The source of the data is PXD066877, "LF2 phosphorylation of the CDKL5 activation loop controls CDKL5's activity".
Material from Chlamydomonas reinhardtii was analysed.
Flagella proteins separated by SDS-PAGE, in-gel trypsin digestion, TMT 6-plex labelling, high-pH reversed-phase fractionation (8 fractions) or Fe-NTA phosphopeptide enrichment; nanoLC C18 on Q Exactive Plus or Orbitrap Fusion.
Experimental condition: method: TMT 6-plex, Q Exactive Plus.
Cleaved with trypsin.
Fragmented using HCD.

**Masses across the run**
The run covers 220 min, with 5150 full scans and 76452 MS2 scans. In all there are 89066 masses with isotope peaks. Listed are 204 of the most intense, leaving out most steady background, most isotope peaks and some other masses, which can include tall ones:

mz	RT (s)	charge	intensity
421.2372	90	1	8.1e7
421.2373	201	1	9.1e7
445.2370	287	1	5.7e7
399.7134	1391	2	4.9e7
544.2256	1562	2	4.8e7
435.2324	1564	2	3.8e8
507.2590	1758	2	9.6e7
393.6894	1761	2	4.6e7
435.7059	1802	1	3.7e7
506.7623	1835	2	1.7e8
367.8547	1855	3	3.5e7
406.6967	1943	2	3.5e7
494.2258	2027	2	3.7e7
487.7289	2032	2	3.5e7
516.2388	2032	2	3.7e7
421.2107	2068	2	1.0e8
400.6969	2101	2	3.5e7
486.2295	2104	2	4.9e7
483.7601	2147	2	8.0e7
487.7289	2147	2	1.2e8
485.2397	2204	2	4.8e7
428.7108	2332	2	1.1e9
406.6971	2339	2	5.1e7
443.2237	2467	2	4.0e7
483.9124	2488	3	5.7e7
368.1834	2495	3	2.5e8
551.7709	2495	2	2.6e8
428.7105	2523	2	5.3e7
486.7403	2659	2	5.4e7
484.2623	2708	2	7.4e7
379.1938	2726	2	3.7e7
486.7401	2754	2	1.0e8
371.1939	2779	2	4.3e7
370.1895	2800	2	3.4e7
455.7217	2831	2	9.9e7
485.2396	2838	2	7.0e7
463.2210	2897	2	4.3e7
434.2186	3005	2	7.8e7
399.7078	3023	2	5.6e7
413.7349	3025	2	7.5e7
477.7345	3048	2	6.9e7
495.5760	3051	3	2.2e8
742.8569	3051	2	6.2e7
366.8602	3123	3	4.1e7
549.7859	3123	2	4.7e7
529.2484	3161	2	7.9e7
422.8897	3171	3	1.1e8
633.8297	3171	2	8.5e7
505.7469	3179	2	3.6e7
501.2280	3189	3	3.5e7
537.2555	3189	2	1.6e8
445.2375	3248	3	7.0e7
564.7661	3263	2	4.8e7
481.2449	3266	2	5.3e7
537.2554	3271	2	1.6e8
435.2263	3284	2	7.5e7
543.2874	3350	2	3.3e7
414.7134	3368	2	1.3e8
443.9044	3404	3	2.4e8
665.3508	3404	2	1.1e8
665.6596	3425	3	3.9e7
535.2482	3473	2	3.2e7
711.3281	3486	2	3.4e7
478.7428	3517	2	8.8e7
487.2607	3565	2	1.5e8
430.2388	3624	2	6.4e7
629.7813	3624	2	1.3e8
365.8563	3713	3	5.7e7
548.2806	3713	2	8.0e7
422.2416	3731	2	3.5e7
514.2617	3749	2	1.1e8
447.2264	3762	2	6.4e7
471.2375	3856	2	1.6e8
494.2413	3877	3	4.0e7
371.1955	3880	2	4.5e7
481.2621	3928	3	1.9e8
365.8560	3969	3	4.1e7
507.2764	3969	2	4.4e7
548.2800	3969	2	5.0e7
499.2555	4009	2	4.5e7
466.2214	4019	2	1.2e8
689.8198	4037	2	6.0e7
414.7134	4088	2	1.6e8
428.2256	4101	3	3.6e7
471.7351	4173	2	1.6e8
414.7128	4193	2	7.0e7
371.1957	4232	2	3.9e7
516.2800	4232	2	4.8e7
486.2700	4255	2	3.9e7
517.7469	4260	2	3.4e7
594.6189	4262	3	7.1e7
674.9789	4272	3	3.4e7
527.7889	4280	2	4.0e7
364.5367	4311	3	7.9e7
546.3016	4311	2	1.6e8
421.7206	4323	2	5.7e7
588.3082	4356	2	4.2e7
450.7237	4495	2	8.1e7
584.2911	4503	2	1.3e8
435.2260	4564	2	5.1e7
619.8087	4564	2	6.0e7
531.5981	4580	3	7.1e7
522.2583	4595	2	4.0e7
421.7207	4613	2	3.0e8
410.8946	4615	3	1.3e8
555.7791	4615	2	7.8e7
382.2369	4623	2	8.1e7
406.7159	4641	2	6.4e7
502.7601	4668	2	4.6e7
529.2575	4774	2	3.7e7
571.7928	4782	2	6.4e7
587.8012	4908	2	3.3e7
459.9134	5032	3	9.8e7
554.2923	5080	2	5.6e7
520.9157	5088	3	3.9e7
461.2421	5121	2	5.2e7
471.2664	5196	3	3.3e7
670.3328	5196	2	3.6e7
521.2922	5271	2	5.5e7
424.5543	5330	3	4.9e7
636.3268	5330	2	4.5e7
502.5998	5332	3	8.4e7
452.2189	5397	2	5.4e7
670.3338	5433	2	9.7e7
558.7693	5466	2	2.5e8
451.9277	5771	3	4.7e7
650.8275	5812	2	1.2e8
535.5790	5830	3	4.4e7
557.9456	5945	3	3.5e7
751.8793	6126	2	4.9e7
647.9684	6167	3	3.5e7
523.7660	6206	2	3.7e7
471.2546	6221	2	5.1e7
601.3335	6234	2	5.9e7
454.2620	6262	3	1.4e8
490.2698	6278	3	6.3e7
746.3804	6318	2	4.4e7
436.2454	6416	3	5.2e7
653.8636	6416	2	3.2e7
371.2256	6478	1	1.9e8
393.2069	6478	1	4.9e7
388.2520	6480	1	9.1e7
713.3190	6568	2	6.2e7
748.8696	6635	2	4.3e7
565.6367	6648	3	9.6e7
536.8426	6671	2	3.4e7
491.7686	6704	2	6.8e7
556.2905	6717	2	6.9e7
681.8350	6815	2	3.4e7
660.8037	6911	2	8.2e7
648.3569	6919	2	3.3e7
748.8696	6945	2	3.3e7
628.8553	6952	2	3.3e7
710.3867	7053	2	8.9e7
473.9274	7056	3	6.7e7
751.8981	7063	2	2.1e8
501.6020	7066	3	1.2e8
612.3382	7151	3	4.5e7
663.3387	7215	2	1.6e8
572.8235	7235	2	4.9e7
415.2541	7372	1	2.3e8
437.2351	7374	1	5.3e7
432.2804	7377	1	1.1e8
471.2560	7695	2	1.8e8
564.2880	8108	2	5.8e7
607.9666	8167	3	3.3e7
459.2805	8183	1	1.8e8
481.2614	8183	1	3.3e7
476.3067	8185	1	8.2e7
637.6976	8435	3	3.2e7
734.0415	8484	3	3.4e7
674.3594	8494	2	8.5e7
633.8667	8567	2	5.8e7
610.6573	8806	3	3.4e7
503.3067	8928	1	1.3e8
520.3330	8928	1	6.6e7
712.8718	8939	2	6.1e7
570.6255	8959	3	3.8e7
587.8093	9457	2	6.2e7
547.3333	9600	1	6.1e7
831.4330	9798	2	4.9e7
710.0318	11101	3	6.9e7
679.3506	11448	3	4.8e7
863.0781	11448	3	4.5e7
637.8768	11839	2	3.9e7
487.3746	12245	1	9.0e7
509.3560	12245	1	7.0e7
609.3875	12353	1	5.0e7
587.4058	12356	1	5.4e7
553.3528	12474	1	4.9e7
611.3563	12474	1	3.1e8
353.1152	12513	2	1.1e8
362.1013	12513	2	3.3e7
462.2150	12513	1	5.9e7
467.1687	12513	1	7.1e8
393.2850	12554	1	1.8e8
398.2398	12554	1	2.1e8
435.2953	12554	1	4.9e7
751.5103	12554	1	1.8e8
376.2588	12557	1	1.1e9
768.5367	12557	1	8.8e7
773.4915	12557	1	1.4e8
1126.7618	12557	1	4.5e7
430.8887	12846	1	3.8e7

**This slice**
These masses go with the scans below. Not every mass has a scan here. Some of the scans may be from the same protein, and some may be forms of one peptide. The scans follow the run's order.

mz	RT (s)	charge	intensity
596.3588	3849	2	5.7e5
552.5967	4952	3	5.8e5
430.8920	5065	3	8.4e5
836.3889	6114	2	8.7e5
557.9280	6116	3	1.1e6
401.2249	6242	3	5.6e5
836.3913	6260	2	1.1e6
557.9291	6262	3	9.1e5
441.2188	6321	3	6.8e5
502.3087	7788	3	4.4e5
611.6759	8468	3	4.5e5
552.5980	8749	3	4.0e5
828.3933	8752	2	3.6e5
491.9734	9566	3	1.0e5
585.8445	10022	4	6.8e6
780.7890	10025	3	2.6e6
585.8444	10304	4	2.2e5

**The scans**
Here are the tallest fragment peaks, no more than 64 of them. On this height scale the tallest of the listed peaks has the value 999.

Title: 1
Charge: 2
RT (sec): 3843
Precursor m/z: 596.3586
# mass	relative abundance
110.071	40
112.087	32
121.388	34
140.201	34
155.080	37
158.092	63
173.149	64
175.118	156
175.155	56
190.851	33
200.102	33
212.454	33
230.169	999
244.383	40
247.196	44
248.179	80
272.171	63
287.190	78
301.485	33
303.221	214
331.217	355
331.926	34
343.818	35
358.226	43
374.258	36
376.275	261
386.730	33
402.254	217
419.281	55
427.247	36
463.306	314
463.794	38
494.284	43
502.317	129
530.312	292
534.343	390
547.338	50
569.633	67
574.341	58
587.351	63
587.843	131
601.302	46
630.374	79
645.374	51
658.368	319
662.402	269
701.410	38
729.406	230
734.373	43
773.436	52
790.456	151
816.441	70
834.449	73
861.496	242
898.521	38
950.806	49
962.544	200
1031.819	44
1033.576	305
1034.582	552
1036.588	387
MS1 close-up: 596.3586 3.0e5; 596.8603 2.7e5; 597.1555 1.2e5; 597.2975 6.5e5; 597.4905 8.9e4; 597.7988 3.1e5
Fragment matches:
int(AQ) 200.102
intact tag 230.169
a1 303.221
b1 331.217
a2 374.258
y1 376.275
y5-H2O++ 386.730
b2 402.254
y2 463.306
a3 502.317
b3 530.312
y3 534.343
prec-H2O++ 587.351
prec-NH3++ 587.843
a4 630.374
y4-NH3 645.374
b4 658.368
y4 662.402
a5 701.410
b5 729.406
y5-NH3 773.436
y5 790.456
b6 816.441
y6 861.496
Peptide: (+229.16)-TAQQASK(+229.16)
Estimated probability: 0.99
Runners-up: none close
Protein: Cilia- and flagella-associated protein 45 (CFAP45, A8I9E8)

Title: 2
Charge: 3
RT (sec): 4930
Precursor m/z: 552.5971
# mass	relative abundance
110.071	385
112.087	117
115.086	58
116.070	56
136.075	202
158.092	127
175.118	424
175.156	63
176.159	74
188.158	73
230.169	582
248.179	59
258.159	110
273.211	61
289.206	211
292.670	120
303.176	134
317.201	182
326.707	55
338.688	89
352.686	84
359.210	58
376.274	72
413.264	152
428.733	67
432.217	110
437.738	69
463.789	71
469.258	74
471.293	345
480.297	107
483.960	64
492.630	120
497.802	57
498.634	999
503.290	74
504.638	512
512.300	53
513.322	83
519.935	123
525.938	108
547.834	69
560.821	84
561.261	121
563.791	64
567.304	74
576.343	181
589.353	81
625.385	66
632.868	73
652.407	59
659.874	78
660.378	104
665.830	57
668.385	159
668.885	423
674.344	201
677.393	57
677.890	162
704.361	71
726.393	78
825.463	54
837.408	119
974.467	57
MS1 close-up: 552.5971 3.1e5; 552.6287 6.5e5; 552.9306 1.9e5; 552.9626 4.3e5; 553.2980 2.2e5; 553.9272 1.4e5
Fragment matches:
imm(H) 110.071
imm(R-NH3) 112.087
imm(Y) 136.075
y1-NH3 158.092
y1 175.118
intact tag 230.169
b2++ 258.159
b3-H3PO4++ 292.670
y3 303.176
b1 359.210
y4 432.217
prec-H3PO4+++ 519.935
y5 561.261
b7-H3PO4++ 563.791
y6 674.344
y7 837.408
y8 974.467
Peptide: (+229.16)-ERS(+79.97)HYLEEGAR
Estimated probability: 0.99
Runners-up: none close
Protein: Cilia- and flagella-associated protein 45 (CFAP45, A8I9E8)

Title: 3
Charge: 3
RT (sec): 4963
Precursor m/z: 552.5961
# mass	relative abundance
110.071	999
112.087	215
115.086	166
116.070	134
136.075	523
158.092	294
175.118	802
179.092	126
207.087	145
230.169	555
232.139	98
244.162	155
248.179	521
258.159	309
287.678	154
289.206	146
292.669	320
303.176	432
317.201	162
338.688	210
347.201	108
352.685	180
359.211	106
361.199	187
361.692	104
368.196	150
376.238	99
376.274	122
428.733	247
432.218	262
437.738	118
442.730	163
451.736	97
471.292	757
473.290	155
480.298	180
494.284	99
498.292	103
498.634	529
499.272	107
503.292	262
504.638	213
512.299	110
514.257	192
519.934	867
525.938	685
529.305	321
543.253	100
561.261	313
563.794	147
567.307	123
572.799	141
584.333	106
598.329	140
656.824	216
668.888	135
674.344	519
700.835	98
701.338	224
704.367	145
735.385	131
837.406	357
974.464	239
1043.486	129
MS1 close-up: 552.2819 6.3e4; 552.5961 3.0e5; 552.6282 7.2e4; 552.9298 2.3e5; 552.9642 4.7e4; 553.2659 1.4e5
The same precursor as scan 2. The peaks in common include that scan's b2++, y1, y3, y4, y5, y6, y7 and y8.
Fragment matches:
imm(H) 110.071
imm(R-NH3) 112.087
imm(Y) 136.075
y1-NH3 158.092
y1 175.118
intact tag 230.169
b2++ 258.159
b3-H3PO4++ 292.669
y3 303.176
b1 359.211
b4-H3PO4++ 361.199
y4 432.218
b5-H3PO4++ 442.730
b6-H3PO4++ 499.272
prec-H3PO4+++ 519.934
y5-H2O 543.253
y5 561.261
b7-H3PO4++ 563.794
b3-H3PO4 584.333
b9-H3PO4++ 656.824
y6 674.344
y7 837.406
y8 974.464
y9-H3PO4 1043.486
Peptide: (+229.16)-ERS(+79.97)HYLEEGAR
Estimated probability: 0.99
Runners-up: none close
Protein: Cilia- and flagella-associated protein 45 (CFAP45, A8I9E8)

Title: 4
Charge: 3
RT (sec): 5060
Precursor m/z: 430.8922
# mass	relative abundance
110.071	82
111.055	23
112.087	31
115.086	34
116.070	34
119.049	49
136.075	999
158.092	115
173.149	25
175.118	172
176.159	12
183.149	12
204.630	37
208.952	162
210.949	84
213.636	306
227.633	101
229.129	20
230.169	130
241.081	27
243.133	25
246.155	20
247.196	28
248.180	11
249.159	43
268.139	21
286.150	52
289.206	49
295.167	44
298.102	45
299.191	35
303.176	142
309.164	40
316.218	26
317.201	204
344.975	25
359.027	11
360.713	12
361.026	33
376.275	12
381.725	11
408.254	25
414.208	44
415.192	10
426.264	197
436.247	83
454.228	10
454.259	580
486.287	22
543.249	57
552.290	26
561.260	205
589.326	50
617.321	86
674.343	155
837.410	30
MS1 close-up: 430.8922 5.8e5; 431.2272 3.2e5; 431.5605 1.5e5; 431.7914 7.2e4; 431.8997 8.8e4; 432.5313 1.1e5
Against scan 3, the neutral mass is about 365.11 Da lighter. The peaks in common include scan 3's y1, y3, y5, y6 and y7.
Fragment matches:
imm(H) 110.071
imm(R-NH3) 112.087
imm(Y) 136.075
y1-NH3 158.092
y1 175.118
b2++ 227.633
y2-NH3 229.129
intact tag 230.169
int(LE) 243.133
y2 246.155
y3-NH3 286.150
a1 289.206
y3 303.176
b3++ 309.164
b1 317.201
y4-H2O 414.208
y4-NH3 415.192
a2 426.264
b2-H2O 436.247
b2 454.259
y5-H2O 543.249
y5 561.260
a3 589.326
b3 617.321
y6 674.343
y7 837.410
Peptide: (+229.16)-SHYLEEGAR
Estimated probability: 0.99
Runners-up: none close
Protein: Cilia- and flagella-associated protein 45 (CFAP45, A8I9E8)

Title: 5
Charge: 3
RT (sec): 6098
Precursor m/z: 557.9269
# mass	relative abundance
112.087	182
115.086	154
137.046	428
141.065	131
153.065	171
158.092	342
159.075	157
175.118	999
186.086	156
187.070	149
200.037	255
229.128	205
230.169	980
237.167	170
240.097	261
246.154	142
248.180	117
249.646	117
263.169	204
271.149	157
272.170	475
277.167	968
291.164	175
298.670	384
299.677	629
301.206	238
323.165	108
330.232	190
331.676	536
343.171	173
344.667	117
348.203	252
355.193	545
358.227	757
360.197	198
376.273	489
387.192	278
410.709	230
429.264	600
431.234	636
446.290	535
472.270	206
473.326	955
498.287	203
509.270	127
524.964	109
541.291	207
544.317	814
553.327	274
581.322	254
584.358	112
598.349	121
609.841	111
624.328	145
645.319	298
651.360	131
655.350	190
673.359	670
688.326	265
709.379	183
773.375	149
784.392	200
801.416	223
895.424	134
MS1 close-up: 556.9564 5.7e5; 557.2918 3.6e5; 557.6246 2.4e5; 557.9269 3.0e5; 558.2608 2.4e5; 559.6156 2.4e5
Fragment matches:
imm(R-NH3) 112.087
y1-NH3 158.092
y1 175.118
y2-NH3 229.128
intact tag 230.169
y2 246.154
a1 330.232
y3-NH3 343.171
b1 358.227
y3 360.197
b2 429.264
y4 431.234
b3-H3PO4 498.287
y5 544.317
b4-H3PO4 645.319
y6-H2O 655.350
y6 673.359
b5-H3PO4 773.375
y7-NH3 784.392
y7 801.416
Peptide: (+229.16)-QAS(+79.97)M(+15.99)QQELANAR
Estimated probability: 0.99
Runners-up: none close
Protein: Cilia- and flagella-associated protein 45 (CFAP45, A8I9E8)

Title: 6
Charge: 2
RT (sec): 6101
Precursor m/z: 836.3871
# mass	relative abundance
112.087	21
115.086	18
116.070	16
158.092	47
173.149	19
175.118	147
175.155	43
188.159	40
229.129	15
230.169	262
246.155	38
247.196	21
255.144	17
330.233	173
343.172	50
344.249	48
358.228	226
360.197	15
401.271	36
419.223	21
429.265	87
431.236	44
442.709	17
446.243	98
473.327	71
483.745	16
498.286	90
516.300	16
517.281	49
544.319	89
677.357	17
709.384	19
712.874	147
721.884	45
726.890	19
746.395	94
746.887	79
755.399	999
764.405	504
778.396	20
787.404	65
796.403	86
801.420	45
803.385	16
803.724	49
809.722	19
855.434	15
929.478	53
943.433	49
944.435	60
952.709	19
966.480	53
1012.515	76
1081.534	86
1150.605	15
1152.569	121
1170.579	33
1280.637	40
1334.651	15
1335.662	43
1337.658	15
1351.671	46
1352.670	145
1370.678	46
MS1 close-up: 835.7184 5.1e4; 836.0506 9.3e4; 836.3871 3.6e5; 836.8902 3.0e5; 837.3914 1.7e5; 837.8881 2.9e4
The same neutral mass as scan 5, in a different charge state and at about the same time. Shared peaks include scan 5's b1, b2, y1, y2, y3, y4, y5 and y7.
Fragment matches:
imm(R-NH3) 112.087
y1-NH3 158.092
y1 175.118
y2-NH3 229.129
intact tag 230.169
y2 246.155
a1 330.233
y3-NH3 343.172
b1 358.228
y3 360.197
a2 401.271
b2 429.265
y4 431.236
b3-H3PO4 498.286
y5 544.319
prec-H3PO4++ 787.404
y7 801.420
y8 929.478
y9-CH4SO 1012.515
Peptide: (+229.16)-QAS(+79.97)M(+15.99)QQELANAR
Estimated probability: 0.99
Runners-up: none close
Protein: Cilia- and flagella-associated protein 45 (CFAP45, A8I9E8)

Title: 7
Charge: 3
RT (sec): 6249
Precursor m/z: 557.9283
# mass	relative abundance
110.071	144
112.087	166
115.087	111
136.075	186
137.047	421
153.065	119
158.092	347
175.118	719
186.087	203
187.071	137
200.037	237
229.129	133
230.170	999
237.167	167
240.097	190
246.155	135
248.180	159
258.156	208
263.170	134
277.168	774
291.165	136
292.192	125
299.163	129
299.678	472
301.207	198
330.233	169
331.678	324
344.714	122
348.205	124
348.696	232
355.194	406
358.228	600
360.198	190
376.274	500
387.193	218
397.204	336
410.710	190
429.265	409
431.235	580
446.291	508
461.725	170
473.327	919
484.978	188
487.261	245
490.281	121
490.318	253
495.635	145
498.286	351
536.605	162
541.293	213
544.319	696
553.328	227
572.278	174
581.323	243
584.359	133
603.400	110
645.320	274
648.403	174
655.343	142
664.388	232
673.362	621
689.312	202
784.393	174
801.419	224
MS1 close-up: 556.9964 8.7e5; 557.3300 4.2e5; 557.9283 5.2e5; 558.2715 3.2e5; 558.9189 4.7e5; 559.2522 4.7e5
The same neutral mass as scan 6, in a different charge state, but 2 min later. Shared peaks include that scan's b1, b2, y1, y2, y3, y4, y5 and y7.
Fragment matches:
imm(R-NH3) 112.087
y1-NH3 158.092
y1 175.118
y2-NH3 229.129
intact tag 230.170
y2 246.155
a1 330.233
b1 358.228
y3 360.198
b2 429.265
y4 431.235
b3-H3PO4 498.286
y5 544.319
b4-H3PO4 645.320
y6 673.362
y7-NH3 784.393
y7 801.419
Peptide: (+229.16)-QAS(+79.97)M(+15.99)QQELANAR
Estimated probability: 0.99
Runners-up: none close
Protein: Cilia- and flagella-associated protein 45 (CFAP45, A8I9E8)

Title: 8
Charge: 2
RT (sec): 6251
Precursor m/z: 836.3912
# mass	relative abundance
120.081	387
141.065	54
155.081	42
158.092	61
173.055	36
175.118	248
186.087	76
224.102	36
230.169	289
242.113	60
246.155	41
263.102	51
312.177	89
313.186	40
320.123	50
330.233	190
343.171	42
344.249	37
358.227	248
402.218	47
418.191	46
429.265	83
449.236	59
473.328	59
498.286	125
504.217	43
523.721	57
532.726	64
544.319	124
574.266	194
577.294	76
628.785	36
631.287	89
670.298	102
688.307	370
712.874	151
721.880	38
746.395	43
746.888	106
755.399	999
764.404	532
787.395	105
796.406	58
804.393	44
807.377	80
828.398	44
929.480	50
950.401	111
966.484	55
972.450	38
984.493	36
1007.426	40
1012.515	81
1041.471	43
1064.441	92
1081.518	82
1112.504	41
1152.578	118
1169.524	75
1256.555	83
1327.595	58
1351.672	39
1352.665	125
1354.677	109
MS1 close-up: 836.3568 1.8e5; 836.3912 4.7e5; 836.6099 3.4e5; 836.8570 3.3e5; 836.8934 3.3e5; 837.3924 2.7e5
The same neutral mass as scan 7, at another charge and at about the same time. The peaks in common include scan 7's b1, b2, y1, y2 and y5.
Fragment matches:
y1-NH3 158.092
y1 175.118
intact tag 230.169
y2 246.155
a1 330.233
y3-NH3 343.171
b1 358.227
b2 429.265
b3-H3PO4 498.286
y5 544.319
prec-H3PO4++ 787.395
prec-CH4SO++ 804.393
y8 929.480
y9-CH4SO 1012.515
Peptide: (+229.16)-QAS(+79.97)M(+15.99)QQELANAR
Estimated probability: 0.99
Runners-up: none close
Protein: Cilia- and flagella-associated protein 45 (CFAP45, A8I9E8)

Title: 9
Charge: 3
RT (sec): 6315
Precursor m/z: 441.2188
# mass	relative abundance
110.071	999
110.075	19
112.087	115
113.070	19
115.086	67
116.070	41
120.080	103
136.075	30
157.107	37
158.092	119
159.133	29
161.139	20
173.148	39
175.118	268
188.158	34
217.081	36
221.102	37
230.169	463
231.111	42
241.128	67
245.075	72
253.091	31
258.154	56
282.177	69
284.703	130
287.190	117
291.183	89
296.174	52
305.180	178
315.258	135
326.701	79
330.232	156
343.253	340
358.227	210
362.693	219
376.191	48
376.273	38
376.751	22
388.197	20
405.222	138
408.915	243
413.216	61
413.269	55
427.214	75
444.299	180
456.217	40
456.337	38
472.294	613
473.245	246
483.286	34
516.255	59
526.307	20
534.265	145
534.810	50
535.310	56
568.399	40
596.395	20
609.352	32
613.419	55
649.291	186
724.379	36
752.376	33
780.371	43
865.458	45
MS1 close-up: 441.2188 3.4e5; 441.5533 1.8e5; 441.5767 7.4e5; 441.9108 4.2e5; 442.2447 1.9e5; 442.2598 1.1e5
Fragment matches:
imm(H) 110.071
imm(R-NH3) 112.087
imm(F) 120.080
y1-H2O 157.107
y1-NH3 158.092
y1 175.118
int(DE-CO) 217.081
intact tag 230.169
int(DE) 245.075
int(HD) 253.091
y2-CH4SO 258.154
b3-H2O++ 296.174
b3++ 305.180
a1 315.258
b1 343.253
b4++ 362.693
y3-CH4SO 405.222
b5++ 427.214
a2 444.299
b2 472.294
y4-CH4SO 534.265
b3 609.352
y5-CH4SO 649.291
b4 724.379
Peptide: (+229.16)-LEHDEFM(+15.99)R
Estimated probability: 0.99
Runners-up: none close
Protein: Cilia- and flagella-associated protein 45 (CFAP45, A8I9E8)

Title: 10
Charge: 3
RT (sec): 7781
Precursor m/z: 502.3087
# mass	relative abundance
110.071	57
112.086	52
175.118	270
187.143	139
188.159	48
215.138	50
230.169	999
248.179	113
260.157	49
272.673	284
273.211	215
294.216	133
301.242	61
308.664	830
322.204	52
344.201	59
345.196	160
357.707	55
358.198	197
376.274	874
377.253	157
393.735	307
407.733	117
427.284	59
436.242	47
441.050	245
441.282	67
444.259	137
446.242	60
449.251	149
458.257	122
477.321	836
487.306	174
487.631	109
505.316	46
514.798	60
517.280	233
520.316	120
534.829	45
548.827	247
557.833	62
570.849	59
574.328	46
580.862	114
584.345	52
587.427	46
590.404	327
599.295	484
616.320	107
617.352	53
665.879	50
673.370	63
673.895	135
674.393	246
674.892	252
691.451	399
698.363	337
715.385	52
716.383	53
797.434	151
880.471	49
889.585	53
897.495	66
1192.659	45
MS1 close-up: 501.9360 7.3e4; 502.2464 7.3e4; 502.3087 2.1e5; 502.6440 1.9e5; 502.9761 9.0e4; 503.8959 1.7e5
Fragment matches:
imm(R-NH3) 112.086
int(TL-CO) 187.143
int(TL) 215.138
intact tag 230.169
b3++ 308.664
b1 345.196
b4++ 358.198
y1 376.274
b5++ 407.733
b6-H2O++ 449.251
b6++ 458.257
y2 477.321
b7++ 514.798
y8++ 580.862
y3 590.404
b3-NH3 599.295
b3 616.320
y4 691.451
b4-NH3 698.363
b4 715.385
b5-NH3 797.434
y6 889.585
b6-H2O 897.495
Peptide: (+229.16)-DRDVVTLTK(+229.16)
Estimated probability: 0.99
Runners-up: none close
Protein: Cilia- and flagella-associated protein 45 (CFAP45, A8I9E8)

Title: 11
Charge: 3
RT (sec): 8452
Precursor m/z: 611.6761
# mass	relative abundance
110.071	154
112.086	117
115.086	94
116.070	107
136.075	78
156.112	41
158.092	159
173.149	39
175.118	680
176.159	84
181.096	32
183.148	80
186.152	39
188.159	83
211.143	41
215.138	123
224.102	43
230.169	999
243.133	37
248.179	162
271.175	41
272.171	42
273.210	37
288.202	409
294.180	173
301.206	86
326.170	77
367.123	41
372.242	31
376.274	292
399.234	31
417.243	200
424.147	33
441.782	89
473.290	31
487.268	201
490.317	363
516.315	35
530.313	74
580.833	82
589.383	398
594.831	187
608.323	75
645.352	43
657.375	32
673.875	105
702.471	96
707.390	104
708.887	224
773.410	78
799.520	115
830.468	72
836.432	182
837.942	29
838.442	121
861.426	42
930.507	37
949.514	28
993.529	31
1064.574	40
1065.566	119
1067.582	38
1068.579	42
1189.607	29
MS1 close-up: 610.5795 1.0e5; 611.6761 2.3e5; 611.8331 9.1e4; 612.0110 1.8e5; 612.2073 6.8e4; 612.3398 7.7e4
Fragment matches:
imm(R-NH3) 112.086
y1-NH3 158.092
y1 175.118
intact tag 230.169
y2-NH3 271.175
a1 273.210
y2 288.202
b1 301.206
b2 372.242
y3-H2O 399.234
y3 417.243
b3 487.268
b6++ 530.313
b7++ 594.831
y5 645.352
y9++ 673.875
b9++ 708.887
b10++ 773.410
y7 861.426
Peptide: (+229.16)-AADK(+229.16)QSELDELR
Estimated probability: 0.99
Runners-up: none close
Protein: Cilia- and flagella-associated protein 45 (CFAP45, A8I9E8)

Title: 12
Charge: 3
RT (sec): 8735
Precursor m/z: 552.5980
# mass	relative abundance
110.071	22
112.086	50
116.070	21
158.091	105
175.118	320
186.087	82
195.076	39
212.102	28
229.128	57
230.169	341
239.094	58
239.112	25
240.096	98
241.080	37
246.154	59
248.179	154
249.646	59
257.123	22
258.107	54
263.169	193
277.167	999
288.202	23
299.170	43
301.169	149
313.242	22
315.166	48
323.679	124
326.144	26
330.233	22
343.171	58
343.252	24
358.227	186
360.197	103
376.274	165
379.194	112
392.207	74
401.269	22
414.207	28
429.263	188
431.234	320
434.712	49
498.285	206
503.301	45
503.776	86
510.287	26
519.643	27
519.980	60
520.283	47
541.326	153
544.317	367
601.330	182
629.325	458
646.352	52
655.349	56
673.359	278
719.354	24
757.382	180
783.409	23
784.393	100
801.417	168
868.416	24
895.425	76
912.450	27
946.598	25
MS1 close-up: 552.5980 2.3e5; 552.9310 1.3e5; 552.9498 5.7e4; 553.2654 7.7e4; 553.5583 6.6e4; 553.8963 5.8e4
Against scan 5, the neutral mass is about 15.99 Da lighter. The peaks in common include scan 5's b2, y1, y2, y3, y4, y5, y6 and y7.
Fragment matches:
imm(R-NH3) 112.086
y1-NH3 158.091
y1 175.118
int(AN) 186.087
y2-NH3 229.128
intact tag 230.169
int(QE-H2O) 240.096
y2 246.154
int(QQ) 257.123
int(QE) 258.107
int(LAN) 299.170
a1 330.233
y3-NH3 343.171
b1 358.227
y3 360.197
y7-H2O++ 392.207
a2 401.269
y4-NH3 414.207
b2 429.263
y4 431.234
b3-H3PO4 498.285
y5 544.317
b4-H3PO4 629.325
y6-H2O 655.349
y6 673.359
b5-H3PO4 757.382
y7-H2O 783.409
y7-NH3 784.393
y7 801.417
y8-NH3 912.450
Peptide: (+229.16)-QAS(+79.97)MQQELANAR
Estimated probability: 0.99
Runners-up: none close
Protein: Cilia- and flagella-associated protein 45 (CFAP45, A8I9E8)

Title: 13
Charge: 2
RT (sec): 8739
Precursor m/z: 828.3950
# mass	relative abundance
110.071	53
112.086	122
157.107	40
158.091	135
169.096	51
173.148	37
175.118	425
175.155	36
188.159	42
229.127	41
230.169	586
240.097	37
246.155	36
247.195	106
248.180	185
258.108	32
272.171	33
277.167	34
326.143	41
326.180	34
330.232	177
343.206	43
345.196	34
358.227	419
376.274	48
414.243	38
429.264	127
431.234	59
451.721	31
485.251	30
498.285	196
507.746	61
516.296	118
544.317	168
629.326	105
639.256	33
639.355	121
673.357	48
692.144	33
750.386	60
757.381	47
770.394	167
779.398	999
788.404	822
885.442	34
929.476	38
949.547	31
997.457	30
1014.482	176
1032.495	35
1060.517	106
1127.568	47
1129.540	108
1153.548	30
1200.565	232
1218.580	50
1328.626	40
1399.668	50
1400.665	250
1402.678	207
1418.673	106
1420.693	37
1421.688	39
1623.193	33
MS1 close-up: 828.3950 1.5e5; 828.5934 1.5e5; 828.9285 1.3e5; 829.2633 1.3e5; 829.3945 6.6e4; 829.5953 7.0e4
Same neutral mass as scan 12, at another charge and at about the same time. Recurring here: that scan's b1, b2, y1, y2, y4, y5 and y6.
Fragment matches:
imm(R-NH3) 112.086
y1-H2O 157.107
y1-NH3 158.091
y1 175.118
y2-NH3 229.127
intact tag 230.169
int(QE-H2O) 240.097
y2 246.155
int(QE) 258.108
a1 330.232
b1 358.227
b2 429.264
y4 431.234
b3-H3PO4 498.285
y5 544.317
b4-H3PO4 629.326
y6 673.357
b5-H3PO4 757.381
prec-H3PO4++ 779.398
b6-H3PO4 885.442
y8 929.476
b7-H3PO4 1014.482
y9 1060.517
b8-H3PO4 1127.568
y10-H3PO4 1129.540
y11-H3PO4 1200.565
Peptide: (+229.16)-QAS(+79.97)MQQELANAR
Estimated probability: 0.99
Runners-up: none close
Protein: Cilia- and flagella-associated protein 45 (CFAP45, A8I9E8)

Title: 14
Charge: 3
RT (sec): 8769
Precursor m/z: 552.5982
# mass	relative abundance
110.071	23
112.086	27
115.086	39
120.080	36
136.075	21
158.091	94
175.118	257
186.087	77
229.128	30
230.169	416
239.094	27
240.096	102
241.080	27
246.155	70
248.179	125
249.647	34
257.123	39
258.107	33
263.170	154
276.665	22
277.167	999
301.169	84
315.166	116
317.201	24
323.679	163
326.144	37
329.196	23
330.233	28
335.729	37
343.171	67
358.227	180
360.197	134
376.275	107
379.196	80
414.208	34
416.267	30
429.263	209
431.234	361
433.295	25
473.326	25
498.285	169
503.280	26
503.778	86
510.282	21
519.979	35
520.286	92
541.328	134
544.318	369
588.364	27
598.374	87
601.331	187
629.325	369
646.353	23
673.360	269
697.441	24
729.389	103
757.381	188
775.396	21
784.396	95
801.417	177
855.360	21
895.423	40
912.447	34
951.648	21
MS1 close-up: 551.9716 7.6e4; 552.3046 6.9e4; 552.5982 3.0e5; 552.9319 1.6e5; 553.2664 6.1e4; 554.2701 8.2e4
Same precursor as scan 12. Recurring here: scan 12's b2, y1, y2, y3, y4, y5, y6 and y7.
Fragment matches:
imm(R-NH3) 112.086
y1-NH3 158.091
y1 175.118
int(AN) 186.087
y2-NH3 229.128
intact tag 230.169
int(QE-H2O) 240.096
y2 246.155
int(QQ) 257.123
int(QE) 258.107
a1 330.233
y3-NH3 343.171
b1 358.227
y3 360.197
y4-NH3 414.208
b2 429.263
y4 431.234
b3-H3PO4 498.285
y5 544.318
b4-H3PO4 629.325
y6 673.360
b5-H3PO4 757.381
y7-NH3 784.396
y7 801.417
b5 855.360
y8-NH3 912.447
Peptide: (+229.16)-QAS(+79.97)MQQELANAR
Estimated probability: 0.99
Runners-up: none close
Protein: Cilia- and flagella-associated protein 45 (CFAP45, A8I9E8)

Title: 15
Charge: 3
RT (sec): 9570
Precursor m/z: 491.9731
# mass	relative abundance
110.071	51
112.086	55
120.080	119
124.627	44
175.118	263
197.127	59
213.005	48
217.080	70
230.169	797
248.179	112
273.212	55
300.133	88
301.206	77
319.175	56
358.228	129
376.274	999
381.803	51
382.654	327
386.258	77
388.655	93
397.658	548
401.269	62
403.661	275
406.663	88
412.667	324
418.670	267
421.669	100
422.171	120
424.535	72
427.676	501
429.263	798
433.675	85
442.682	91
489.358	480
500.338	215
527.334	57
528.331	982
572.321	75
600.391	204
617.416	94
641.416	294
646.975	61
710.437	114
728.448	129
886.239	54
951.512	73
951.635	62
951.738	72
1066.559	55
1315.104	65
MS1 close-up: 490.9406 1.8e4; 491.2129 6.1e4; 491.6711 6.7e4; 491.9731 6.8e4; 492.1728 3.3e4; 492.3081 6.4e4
Fragment matches:
int(SE) 217.080
intact tag 230.169
b2 358.228
y1 376.274
a3 401.269
b3 429.263
y2 489.358
a4 500.338
b4 528.331
y3-NH3 600.391
y3 617.416
b5 641.416
b6-H2O 710.437
b6 728.448
Peptide: (+229.16)-GAAVLSEQIK(+229.16)
Estimated probability: 0.99
Runners-up: none close
Protein: Cilia- and flagella-associated protein 45 (CFAP45, A8I9E8)

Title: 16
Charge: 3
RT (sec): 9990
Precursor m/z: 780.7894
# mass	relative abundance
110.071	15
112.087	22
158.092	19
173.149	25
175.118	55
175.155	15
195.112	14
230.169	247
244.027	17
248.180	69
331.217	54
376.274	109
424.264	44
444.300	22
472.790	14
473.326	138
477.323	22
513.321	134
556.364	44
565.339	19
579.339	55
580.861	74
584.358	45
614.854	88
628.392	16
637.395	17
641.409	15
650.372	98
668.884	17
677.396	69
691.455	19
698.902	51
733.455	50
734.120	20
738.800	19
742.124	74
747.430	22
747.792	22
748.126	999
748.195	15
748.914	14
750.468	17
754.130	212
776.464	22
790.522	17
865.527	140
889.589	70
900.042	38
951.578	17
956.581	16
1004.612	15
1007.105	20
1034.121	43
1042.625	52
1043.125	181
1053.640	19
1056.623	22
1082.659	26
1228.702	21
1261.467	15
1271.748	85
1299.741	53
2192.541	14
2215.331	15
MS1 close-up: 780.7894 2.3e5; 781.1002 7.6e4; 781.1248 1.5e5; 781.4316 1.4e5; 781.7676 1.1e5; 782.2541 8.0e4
Against scan 10, this peptide measures about 835.44 Da heavier. Recurring here: that scan's y1, y2, y4, y6 and y8++.
Fragment matches:
imm(R-NH3) 112.087
intact tag 230.169
b1 331.217
y1 376.274
b2 444.300
y2 477.323
b3-H3PO4 513.321
y8++ 580.861
b8-H3PO4++ 677.396
y4 691.455
prec-H3PO4+++ 748.126
b10-H3PO4++ 776.464
y5 790.522
y11++ 865.527
y6 889.589
y12-H3PO4++ 900.042
y13-H3PO4++ 956.581
y7 1004.612
b6-H3PO4 1082.659
Peptide: (+229.16)-TIS(+79.97)PK(+229.16)DRDVVTLTK(+229.16)
Estimated probability: 0.99
Runners-up: none close
Protein: Cilia- and flagella-associated protein 45 (CFAP45, A8I9E8)

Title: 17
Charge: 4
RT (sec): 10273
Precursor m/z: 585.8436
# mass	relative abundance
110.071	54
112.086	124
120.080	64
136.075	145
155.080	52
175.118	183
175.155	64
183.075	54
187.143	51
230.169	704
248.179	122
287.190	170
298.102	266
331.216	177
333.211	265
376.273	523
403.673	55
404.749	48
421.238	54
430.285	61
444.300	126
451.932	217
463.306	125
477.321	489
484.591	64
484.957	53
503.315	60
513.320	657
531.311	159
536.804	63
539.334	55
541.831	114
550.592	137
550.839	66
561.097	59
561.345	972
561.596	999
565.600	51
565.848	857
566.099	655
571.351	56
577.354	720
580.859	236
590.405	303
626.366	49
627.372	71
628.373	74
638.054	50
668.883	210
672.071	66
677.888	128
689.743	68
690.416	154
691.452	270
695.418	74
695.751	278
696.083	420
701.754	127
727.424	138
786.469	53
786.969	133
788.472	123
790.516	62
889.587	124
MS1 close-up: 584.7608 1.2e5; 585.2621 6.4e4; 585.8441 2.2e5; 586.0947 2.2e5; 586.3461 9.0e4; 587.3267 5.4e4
Same neutral mass as scan 16, in a different charge state, but 5 min later. Shared peaks include scan 16's b1, b2, y1, y2, y4, y5, y6 and y8++.
Fragment matches:
imm(R-NH3) 112.086
intact tag 230.169
y3-NH3++ 287.190
b1 331.216
y1 376.273
b2 444.300
y2 477.321
b8+++ 484.591
b3-H3PO4 513.320
b6-H3PO4++ 541.831
prec-H3PO4++++ 561.345
prec-H3PO4++++ iso1 561.596
y11+++ 577.354
y8++ 580.859
y3 590.405
y4 691.452
y5 790.516
y6 889.587
Peptide: (+229.16)-TIS(+79.97)PK(+229.16)DRDVVTLTK(+229.16)
Estimated probability: 0.99
Runners-up: none close
Protein: Cilia- and flagella-associated protein 45 (CFAP45, A8I9E8)

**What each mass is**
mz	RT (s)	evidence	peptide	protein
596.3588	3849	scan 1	(+229.16)-TAQQASK(+229.16)	CFAP45
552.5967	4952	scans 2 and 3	(+229.16)-ERS(+79.97)HYLEEGAR	CFAP45
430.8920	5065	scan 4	(+229.16)-SHYLEEGAR	CFAP45
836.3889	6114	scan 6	(+229.16)-QAS(+79.97)M(+15.99)QQELANAR	CFAP45
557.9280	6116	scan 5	(+229.16)-QAS(+79.97)M(+15.99)QQELANAR	CFAP45
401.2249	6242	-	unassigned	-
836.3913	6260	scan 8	(+229.16)-QAS(+79.97)M(+15.99)QQELANAR	CFAP45
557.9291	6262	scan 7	(+229.16)-QAS(+79.97)M(+15.99)QQELANAR	CFAP45
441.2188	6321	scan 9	(+229.16)-LEHDEFM(+15.99)R	CFAP45
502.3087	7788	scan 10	(+229.16)-DRDVVTLTK(+229.16)	CFAP45
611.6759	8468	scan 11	(+229.16)-AADK(+229.16)QSELDELR	CFAP45
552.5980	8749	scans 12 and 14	(+229.16)-QAS(+79.97)MQQELANAR	CFAP45
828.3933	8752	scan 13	(+229.16)-QAS(+79.97)MQQELANAR	CFAP45
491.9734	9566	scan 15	(+229.16)-GAAVLSEQIK(+229.16)	CFAP45
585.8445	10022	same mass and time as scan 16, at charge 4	(+229.16)-TIS(+79.97)PK(+229.16)DRDVVTLTK(+229.16)	CFAP45
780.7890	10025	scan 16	(+229.16)-TIS(+79.97)PK(+229.16)DRDVVTLTK(+229.16)	CFAP45
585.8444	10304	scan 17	(+229.16)-TIS(+79.97)PK(+229.16)DRDVVTLTK(+229.16)	CFAP45

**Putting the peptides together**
- Scans 1, 2, 3, 4, 5, 6, 7, 8, 9, 10, 11, 12, 13, 14, 15, 16 and 17: 9 peptides of Cilia- and flagella-associated protein 45 (CFAP45, A8I9E8). These scans cover residues 49-62, 213-222, 335-346, 369-387, 397-404 and 448-458 of its 501 residues.